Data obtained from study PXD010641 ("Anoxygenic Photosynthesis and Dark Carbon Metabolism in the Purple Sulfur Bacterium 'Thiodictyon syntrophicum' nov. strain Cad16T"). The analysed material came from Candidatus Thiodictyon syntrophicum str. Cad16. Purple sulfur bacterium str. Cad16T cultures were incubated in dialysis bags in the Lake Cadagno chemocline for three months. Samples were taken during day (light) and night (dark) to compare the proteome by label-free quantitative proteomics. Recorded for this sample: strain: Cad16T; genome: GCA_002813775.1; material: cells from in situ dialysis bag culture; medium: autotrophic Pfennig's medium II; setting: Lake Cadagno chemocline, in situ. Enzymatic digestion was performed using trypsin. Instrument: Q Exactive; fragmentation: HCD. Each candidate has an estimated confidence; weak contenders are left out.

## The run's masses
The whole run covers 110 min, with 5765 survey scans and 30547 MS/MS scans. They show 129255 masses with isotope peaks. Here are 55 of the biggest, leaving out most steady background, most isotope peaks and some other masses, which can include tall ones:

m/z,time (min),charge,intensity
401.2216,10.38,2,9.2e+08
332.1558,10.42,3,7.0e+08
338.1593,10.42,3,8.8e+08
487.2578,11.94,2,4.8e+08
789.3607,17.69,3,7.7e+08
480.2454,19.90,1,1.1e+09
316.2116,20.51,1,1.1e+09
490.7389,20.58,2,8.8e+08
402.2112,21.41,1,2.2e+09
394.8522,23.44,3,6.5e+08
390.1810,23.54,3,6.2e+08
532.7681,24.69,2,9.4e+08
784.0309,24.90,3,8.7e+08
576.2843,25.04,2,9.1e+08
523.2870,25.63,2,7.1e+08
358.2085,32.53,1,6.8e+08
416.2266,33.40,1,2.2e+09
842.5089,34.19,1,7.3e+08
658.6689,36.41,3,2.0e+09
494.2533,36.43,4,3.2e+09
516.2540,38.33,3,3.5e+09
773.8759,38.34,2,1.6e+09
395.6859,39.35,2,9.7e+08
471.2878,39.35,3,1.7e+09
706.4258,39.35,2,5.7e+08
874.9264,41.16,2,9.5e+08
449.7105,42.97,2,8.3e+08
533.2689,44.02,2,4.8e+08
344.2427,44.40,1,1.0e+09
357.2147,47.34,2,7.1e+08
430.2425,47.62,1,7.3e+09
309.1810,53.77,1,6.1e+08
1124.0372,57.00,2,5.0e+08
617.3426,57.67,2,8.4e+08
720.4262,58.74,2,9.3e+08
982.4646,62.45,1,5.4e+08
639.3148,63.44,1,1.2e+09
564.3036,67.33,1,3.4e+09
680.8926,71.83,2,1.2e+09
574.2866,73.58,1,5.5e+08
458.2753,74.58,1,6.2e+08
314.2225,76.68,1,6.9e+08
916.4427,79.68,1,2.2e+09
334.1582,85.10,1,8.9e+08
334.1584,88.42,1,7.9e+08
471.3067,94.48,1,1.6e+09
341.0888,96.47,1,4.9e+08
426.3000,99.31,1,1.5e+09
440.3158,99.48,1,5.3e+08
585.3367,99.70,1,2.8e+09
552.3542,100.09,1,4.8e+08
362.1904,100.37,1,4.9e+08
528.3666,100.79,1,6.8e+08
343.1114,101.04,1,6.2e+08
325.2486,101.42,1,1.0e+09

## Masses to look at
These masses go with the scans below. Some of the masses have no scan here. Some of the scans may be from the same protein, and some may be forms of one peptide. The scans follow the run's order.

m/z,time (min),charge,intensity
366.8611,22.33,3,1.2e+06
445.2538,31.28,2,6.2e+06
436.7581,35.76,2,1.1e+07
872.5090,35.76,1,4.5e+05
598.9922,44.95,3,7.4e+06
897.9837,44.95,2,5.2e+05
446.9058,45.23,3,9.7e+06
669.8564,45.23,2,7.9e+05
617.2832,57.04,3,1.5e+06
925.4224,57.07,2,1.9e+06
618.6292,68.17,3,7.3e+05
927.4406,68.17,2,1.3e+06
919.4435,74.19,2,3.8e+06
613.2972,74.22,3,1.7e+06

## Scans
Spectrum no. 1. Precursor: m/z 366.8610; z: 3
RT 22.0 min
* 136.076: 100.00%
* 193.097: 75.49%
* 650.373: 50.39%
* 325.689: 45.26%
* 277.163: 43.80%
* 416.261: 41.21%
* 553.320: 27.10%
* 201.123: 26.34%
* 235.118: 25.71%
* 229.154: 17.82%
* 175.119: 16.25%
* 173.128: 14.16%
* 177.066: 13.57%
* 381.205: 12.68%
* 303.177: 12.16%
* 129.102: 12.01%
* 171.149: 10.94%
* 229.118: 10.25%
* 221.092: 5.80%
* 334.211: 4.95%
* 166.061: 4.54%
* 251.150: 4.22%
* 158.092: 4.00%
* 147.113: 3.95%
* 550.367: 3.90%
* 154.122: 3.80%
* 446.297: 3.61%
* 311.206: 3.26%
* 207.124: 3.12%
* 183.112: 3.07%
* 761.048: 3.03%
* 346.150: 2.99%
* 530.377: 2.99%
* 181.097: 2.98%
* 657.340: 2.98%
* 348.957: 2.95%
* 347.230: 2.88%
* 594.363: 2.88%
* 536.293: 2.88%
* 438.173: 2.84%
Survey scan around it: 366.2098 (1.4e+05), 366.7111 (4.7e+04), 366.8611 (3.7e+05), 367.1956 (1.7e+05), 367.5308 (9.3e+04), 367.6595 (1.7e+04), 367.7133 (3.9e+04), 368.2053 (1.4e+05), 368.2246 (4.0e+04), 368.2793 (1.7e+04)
Top candidate: GYVEPHLQR - very strong, 99%
Source protein: Iron-sulfur cluster carrier protein (THSYN_05800, A0A2K8U545, Candidatus Thiodictyon)
Explained peaks: 136.076 (imm Y), 158.092 (y1-NH3), 175.119 (y1), 193.097 (a2), 201.123 (int VE-CO), 207.124 (int PH-CO), 221.092 (b2), 229.118 (int VE), 235.118 (int PH), 251.150 (int HL), 277.163 (y4^2), 303.177 (y2), 325.689 (y5^2), 381.205 (y6-H2O^2), 416.261 (y3), 536.293 (y4-NH3), 553.320 (y4), 650.373 (y5)

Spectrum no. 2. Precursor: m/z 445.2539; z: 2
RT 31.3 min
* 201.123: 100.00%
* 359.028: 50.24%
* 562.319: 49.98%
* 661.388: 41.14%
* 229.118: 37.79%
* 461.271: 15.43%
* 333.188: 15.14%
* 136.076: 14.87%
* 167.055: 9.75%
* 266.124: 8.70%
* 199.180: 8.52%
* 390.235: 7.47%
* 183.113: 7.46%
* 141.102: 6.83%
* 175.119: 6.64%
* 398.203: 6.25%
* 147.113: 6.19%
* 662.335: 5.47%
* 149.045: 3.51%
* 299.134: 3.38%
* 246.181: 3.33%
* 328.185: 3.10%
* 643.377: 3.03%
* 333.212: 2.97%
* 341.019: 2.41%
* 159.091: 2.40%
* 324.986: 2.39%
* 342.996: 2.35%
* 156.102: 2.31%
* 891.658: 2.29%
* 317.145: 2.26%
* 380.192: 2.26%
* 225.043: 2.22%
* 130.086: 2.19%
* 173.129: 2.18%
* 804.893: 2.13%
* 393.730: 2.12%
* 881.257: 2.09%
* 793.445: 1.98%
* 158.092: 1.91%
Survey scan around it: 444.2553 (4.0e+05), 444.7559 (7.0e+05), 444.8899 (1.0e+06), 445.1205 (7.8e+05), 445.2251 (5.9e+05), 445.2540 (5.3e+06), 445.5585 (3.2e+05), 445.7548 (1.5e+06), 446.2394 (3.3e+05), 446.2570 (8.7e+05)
Top candidate: DLVTAGSVK - very strong, 99%
Source protein: Iron-sulfur cluster carrier protein (THSYN_05800, A0A2K8U545, Candidatus Thiodictyon)
Explained peaks: 130.086 (y1-NH3), 147.113 (y1), 201.123 (a2), 229.118 (b2), 246.181 (y2), 317.145 (int TAGS), 328.185 (b3), 333.212 (y3), 390.235 (y4), 461.271 (y5), 562.319 (y6), 643.377 (y7-H2O), 661.388 (y7)

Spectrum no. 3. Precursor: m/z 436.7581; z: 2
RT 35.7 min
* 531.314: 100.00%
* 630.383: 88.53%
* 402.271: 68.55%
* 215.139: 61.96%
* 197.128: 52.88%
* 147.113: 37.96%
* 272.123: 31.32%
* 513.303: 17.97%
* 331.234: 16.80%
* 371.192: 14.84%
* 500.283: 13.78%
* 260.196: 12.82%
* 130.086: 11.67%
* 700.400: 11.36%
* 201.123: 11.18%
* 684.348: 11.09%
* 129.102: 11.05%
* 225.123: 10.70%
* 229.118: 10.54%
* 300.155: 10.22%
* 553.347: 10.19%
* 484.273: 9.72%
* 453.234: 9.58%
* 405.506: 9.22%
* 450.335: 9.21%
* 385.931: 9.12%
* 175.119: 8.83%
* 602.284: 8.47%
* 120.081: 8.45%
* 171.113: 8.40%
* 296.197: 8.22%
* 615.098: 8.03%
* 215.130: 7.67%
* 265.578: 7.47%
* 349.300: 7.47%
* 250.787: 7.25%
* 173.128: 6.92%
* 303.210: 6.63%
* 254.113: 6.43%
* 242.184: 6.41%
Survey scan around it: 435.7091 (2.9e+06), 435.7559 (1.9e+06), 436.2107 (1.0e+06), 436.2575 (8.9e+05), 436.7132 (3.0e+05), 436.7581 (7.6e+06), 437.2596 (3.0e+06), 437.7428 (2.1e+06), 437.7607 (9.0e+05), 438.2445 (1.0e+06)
Top candidate: ELVEAAIK - very strong, 99%
Source protein: Iron-sulfur cluster carrier protein (THSYN_05800, A0A2K8U545, Candidatus Thiodictyon)
Explained peaks: 129.102 (y1-H2O), 130.086 (y1-NH3), 147.113 (y1), 201.123 (int VE-CO), 215.139 (a2), 225.123 (b2-H2O), 229.118 (int VE), 242.184 (y2-H2O), 254.113 (int EAA-H2O), 260.196 (y2), 272.123 (int EAA), 300.155 (int VEA), 331.234 (y3), 371.192 (int VEAA), 402.271 (y4), 453.234 (b4-H2O), 513.303 (y5-H2O), 531.314 (y5), 630.383 (y6)

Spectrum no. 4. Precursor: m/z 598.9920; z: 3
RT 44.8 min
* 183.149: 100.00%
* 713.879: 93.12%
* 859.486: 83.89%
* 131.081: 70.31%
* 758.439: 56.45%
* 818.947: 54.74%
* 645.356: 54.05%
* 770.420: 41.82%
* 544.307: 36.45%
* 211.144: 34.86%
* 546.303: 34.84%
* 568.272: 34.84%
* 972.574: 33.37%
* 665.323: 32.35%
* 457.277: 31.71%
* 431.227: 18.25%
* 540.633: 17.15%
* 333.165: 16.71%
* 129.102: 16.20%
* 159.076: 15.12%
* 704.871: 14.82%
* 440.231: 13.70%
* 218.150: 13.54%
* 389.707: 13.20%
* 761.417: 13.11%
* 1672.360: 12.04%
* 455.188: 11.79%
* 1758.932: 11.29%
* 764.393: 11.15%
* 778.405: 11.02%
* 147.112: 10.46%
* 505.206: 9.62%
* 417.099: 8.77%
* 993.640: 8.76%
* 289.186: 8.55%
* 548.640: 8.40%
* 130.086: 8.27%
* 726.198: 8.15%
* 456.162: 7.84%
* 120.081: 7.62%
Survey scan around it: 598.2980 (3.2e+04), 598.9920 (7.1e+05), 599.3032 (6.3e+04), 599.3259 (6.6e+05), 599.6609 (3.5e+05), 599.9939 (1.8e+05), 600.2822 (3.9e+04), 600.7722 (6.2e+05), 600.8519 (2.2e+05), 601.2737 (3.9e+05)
Top candidate: SAPLTSEHLTLTSPAAAK - very strong, 99%
Source protein: Iron-sulfur cluster assembly accessory protein (THSYN_03845, A0A2K8U3L8, Candidatus Thiodictyon)
Explained peaks: 129.102 (y1-H2O), 130.086 (y1-NH3), 131.081 (a2), 147.112 (y1), 159.076 (b2), 183.149 (int PL-CO), 211.144 (int PL), 218.150 (y2), 289.186 (y3), 455.188 (int TSEH), 457.277 (y5), 544.307 (y6), 546.303 (y16^3), 645.356 (y7), 665.323 (int PLTSEH), 704.871 (y14-H2O^2), 713.879 (y14^2), 758.439 (y8), 761.417 (y15-H2O^2), 770.420 (y15^2), 818.947 (y16^2), 859.486 (y9), 972.574 (y10)

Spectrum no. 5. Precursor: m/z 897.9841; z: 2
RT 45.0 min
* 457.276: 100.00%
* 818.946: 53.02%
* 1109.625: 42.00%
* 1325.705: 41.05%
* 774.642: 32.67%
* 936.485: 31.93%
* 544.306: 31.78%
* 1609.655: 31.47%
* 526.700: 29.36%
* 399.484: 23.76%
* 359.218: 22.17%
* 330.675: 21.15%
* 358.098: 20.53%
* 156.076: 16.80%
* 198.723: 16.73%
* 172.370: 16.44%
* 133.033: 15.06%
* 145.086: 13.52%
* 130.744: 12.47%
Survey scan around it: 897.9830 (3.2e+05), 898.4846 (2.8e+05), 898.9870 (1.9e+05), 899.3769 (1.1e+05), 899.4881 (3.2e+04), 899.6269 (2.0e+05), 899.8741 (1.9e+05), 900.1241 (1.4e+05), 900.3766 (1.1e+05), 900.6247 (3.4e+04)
The same neutral mass as scan 4, at another charge and at about the same time. Recurring here: scan 4's y5, y6 and y16^2.
Top candidate: SAPLTSEHLTLTSPAAAK - strong, 90%
Source protein: Iron-sulfur cluster assembly accessory protein (THSYN_03845, A0A2K8U3L8, Candidatus Thiodictyon)
Explained peaks: 457.276 (y5), 544.306 (y6), 818.946 (y16^2), 936.485 (b9), 1109.625 (y11), 1325.705 (y13)

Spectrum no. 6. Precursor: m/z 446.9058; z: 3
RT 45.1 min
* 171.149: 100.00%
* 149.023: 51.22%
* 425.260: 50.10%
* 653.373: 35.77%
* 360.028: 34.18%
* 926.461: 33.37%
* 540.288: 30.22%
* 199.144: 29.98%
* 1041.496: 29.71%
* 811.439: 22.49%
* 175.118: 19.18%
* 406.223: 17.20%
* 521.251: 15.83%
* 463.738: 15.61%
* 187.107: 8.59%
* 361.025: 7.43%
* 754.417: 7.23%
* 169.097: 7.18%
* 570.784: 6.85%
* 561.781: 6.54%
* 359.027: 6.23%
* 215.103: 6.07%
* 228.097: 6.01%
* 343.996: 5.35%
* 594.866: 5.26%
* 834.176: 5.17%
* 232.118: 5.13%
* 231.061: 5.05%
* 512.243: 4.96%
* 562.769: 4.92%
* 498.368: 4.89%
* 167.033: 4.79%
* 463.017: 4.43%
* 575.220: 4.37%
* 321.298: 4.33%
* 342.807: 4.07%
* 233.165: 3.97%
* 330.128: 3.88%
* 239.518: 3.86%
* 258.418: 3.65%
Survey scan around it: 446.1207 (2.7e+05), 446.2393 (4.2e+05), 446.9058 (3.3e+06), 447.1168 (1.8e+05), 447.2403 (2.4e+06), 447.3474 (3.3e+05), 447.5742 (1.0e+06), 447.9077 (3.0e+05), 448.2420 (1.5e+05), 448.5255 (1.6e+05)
Top candidate: VVVDDGTLDHLR - very strong, 99%
Source protein: Iron-sulfur cluster assembly accessory protein (THSYN_03845, A0A2K8U3L8, Candidatus Thiodictyon)
Explained peaks: 171.149 (a2), 175.118 (y1), 187.107 (int VD-CO), 199.144 (b2), 215.103 (int VD), 231.061 (int DD), 330.128 (int VDD), 406.223 (y7^2), 425.260 (y3), 463.738 (y8^2), 512.243 (y9-H2O^2), 521.251 (y9^2), 540.288 (y4), 561.781 (y10-H2O^2), 570.784 (y10^2), 653.373 (y5), 754.417 (y6), 811.439 (y7), 926.461 (y8), 1041.496 (y9)

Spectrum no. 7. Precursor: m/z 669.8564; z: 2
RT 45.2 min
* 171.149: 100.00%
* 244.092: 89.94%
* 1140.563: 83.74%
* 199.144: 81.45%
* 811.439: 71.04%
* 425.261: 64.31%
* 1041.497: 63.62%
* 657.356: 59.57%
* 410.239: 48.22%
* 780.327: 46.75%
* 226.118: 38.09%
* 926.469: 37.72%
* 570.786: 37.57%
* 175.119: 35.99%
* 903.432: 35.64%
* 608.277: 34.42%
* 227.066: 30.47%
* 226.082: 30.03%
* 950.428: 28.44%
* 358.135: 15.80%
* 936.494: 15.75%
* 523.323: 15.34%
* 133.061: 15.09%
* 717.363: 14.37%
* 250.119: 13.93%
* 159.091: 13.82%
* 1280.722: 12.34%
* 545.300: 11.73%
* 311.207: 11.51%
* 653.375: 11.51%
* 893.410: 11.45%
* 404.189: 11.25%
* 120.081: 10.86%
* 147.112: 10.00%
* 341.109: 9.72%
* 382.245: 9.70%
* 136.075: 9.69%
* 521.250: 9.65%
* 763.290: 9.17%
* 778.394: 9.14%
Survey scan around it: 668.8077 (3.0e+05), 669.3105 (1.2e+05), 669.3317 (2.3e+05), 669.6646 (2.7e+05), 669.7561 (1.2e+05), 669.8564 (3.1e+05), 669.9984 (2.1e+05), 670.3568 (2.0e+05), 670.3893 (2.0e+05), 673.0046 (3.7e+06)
Same neutral mass as scan 6, in a different charge state and at about the same time. Shared peaks include scan 6's y1, y3, y5, y7, y8, y9, y9^2 and y10^2.
Top candidate: VVVDDGTLDHLR - very strong, 99%
Source protein: Iron-sulfur cluster assembly accessory protein (THSYN_03845, A0A2K8U3L8, Candidatus Thiodictyon)
Explained peaks: 171.149 (a2), 175.119 (y1), 199.144 (b2), 425.261 (y3), 521.250 (y9^2), 570.786 (y10^2), 653.375 (y5), 811.439 (y7), 926.469 (y8), 1041.497 (y9), 1140.563 (y10)

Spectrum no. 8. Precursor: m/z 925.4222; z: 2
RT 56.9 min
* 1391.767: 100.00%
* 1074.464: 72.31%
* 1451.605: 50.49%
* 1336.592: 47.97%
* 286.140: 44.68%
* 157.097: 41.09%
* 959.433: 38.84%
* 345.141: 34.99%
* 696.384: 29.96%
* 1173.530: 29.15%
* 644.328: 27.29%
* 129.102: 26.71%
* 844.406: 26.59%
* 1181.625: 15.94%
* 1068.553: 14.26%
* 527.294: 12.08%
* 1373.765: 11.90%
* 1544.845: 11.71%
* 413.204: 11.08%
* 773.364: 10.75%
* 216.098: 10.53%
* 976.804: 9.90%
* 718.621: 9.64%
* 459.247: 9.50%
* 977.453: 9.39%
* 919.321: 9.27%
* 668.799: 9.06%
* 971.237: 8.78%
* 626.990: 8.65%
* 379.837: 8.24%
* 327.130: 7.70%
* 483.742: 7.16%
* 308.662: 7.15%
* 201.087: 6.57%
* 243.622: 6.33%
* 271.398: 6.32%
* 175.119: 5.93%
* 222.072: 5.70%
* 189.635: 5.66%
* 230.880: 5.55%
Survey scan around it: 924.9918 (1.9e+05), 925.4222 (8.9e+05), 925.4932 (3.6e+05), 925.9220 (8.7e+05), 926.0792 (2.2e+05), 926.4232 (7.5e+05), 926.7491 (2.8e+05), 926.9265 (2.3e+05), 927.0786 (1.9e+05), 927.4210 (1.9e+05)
Top candidate: GVEIDYVDDAEGGAHFR - very strong, 99%
Source protein: Iron-sulfur cluster assembly accessory protein (THSYN_03845, A0A2K8U3L8, Candidatus Thiodictyon)
Explained peaks: 129.102 (a2), 157.097 (b2), 175.119 (y1), 201.087 (int AE), 286.140 (b3), 459.247 (y3), 644.328 (y6), 668.799 (y12^2), 773.364 (y7), 844.406 (y8), 959.433 (y9), 1074.464 (y10), 1173.530 (y11), 1336.592 (y12), 1451.605 (y13)

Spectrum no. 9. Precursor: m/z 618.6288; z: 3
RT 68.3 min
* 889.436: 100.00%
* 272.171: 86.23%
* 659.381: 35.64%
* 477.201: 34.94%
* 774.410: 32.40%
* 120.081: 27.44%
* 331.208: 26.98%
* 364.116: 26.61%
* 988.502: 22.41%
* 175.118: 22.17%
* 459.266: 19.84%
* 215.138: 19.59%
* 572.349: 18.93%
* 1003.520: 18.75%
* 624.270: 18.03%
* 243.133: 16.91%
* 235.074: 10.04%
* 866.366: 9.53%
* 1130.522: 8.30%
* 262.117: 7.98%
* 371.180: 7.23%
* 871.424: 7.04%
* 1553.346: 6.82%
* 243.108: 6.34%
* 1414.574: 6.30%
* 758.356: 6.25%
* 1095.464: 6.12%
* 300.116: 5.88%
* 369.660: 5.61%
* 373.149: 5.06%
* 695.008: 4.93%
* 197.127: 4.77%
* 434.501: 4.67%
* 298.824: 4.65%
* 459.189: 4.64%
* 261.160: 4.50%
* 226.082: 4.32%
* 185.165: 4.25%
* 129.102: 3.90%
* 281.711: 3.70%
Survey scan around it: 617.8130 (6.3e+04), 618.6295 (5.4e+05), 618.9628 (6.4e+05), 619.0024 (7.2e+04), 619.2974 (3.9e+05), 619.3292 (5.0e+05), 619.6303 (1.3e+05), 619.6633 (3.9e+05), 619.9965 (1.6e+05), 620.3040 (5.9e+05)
Top candidate: M(ox)SELFNQVDDSIQGVR - very strong, 99%
Source protein: Iron-sulfur cluster assembly accessory protein (THSYN_03845, A0A2K8U3L8, Candidatus Thiodictyon)
Explained peaks: 120.081 (imm F), 175.118 (y1), 215.138 (int EL-CO), 235.074 (b2), 243.108 (int NQ), 243.133 (int EL), 261.160 (int LF), 262.117 (int FN), 300.116 (b3-CH4SO), 331.208 (y3), 364.116 (b3), 459.189 (b4-H2O), 459.266 (y4), 477.201 (b4), 572.349 (y5), 624.270 (b5), 659.381 (y6), 774.410 (y7), 866.366 (b7), 871.424 (y8-H2O), 889.436 (y8), 988.502 (y9)

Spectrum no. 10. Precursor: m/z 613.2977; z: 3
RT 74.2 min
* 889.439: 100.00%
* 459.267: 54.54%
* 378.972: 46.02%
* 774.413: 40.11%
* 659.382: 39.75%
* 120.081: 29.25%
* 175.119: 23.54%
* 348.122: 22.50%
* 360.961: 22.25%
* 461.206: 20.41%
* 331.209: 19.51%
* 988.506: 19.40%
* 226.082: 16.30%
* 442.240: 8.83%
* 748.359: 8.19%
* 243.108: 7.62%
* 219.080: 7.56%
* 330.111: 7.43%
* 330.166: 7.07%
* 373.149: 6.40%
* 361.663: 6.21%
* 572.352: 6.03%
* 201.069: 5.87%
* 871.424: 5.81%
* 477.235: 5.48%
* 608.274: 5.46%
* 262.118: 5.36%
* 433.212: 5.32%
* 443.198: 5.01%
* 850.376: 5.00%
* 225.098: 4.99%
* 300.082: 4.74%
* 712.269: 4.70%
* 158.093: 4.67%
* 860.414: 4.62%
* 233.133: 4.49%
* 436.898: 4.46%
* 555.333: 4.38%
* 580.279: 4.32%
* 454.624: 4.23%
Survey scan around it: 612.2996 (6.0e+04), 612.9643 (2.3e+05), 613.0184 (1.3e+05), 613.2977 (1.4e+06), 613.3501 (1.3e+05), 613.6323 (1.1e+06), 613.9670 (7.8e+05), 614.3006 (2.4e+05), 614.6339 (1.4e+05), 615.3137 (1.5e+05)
Against scan 9, this peptide measures about 15.99 Da lighter. The peaks in common include that scan's y1, y3, y4, y5, y6, y7, y8 and y9. Moved by the same mass: that scan's b2 to 219.080, b3 to 348.122, b4 to 461.206, b5 to 608.274, b7 to 850.376.
Top candidate: MSELFNQVDDSIQGVR - very strong, 99%
Source protein: Iron-sulfur cluster assembly accessory protein (THSYN_03845, A0A2K8U3L8, Candidatus Thiodictyon)
Explained peaks: 120.081 (imm F), 158.093 (y1-NH3), 175.119 (y1), 201.069 (b2-H2O), 219.080 (b2), 243.108 (int NQ), 262.118 (int FN), 330.111 (b3-H2O), 330.166 (int SEL), 331.209 (y3), 348.122 (b3), 433.212 (a4), 442.240 (y4-NH3), 443.198 (b4-H2O), 459.267 (y4), 461.206 (b4), 477.235 (int SELF), 572.352 (y5), 580.279 (a5), 608.274 (b5), 659.382 (y6), 774.413 (y7), 850.376 (b7), 871.424 (y8-H2O), 889.439 (y8), 988.506 (y9)

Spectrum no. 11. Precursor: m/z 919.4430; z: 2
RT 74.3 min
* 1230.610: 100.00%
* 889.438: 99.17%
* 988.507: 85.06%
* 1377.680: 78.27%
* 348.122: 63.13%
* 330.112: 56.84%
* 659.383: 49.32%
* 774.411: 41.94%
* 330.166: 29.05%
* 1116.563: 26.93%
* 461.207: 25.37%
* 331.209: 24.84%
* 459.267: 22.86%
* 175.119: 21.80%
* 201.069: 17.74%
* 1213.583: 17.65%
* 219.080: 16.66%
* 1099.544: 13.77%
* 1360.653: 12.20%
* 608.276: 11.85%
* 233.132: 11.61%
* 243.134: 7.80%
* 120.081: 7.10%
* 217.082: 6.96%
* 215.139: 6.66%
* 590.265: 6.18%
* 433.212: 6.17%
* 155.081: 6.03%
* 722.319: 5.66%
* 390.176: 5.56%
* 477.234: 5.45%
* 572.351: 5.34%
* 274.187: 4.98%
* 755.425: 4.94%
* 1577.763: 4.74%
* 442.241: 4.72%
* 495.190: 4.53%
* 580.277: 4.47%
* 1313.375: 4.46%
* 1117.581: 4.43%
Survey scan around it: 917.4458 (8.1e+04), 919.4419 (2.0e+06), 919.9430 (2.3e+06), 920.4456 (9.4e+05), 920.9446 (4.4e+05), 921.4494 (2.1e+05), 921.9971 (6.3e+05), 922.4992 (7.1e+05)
The same neutral mass as scan 10, in a different charge state and at about the same time. Recurring here: scan 10's y1, y3, y4, y5, y6, y7, y8 and y9.
Top candidate: MSELFNQVDDSIQGVR - very strong, 99%
Source protein: Iron-sulfur cluster assembly accessory protein (THSYN_03845, A0A2K8U3L8, Candidatus Thiodictyon)
Explained peaks: 120.081 (imm F), 175.119 (y1), 201.069 (b2-H2O), 215.139 (int EL-CO), 217.082 (int SE), 219.080 (b2), 243.134 (int EL), 274.187 (y2), 330.112 (b3-H2O), 330.166 (int SEL), 331.209 (y3), 348.122 (b3), 390.176 (int FNQ), 433.212 (a4), 442.241 (y4-NH3), 459.267 (y4), 461.207 (b4), 477.234 (int SELF), 572.351 (y5), 580.277 (a5), 590.265 (b5-H2O), 608.276 (b5), 659.383 (y6), 722.319 (b6), 774.411 (y7), 889.438 (y8), 988.507 (y9), 1099.544 (y10-NH3), 1116.563 (y10), 1213.583 (y11-NH3), 1230.610 (y11), 1360.653 (y12-NH3), 1377.680 (y12)

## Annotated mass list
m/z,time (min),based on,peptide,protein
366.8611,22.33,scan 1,GYVEPHLQR,Iron-sulfur cluster carrier protein (A0A2K8U545)
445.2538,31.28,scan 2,DLVTAGSVK,Iron-sulfur cluster carrier protein (A0A2K8U545)
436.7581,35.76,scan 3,ELVEAAIK,Iron-sulfur cluster carrier protein (A0A2K8U545)
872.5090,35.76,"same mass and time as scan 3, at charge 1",ELVEAAIK,Iron-sulfur cluster carrier protein (A0A2K8U545)
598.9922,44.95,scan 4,SAPLTSEHLTLTSPAAAK,Iron-sulfur cluster assembly accessory protein (A0A2K8U3L8)
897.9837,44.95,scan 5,SAPLTSEHLTLTSPAAAK,Iron-sulfur cluster assembly accessory protein (A0A2K8U3L8)
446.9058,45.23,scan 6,VVVDDGTLDHLR,Iron-sulfur cluster assembly accessory protein (A0A2K8U3L8)
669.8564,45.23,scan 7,VVVDDGTLDHLR,Iron-sulfur cluster assembly accessory protein (A0A2K8U3L8)
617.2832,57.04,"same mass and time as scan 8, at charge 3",GVEIDYVDDAEGGAHFR,Iron-sulfur cluster assembly accessory protein (A0A2K8U3L8)
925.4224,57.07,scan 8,GVEIDYVDDAEGGAHFR,Iron-sulfur cluster assembly accessory protein (A0A2K8U3L8)
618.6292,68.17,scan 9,M(ox)SELFNQVDDSIQGVR,Iron-sulfur cluster assembly accessory protein (A0A2K8U3L8)
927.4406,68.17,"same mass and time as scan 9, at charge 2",M(ox)SELFNQVDDSIQGVR,Iron-sulfur cluster assembly accessory protein (A0A2K8U3L8)
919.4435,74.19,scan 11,MSELFNQVDDSIQGVR,Iron-sulfur cluster assembly accessory protein (A0A2K8U3L8)
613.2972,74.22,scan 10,MSELFNQVDDSIQGVR,Iron-sulfur cluster assembly accessory protein (A0A2K8U3L8)

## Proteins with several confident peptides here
- Scans 1, 2 and 3: 3 peptides of Iron-sulfur cluster carrier protein (THSYN_05800, A0A2K8U545, Candidatus Thiodictyon). These scans cover residues 7-32 of its 363 residues.
- Scans 4, 5, 6, 7, 8, 9, 10 and 11: 4 peptides of Iron-sulfur cluster assembly accessory protein (THSYN_03845, A0A2K8U3L8, Candidatus Thiodictyon). These scans cover residues 2-35 and 70-98 of its 126 residues.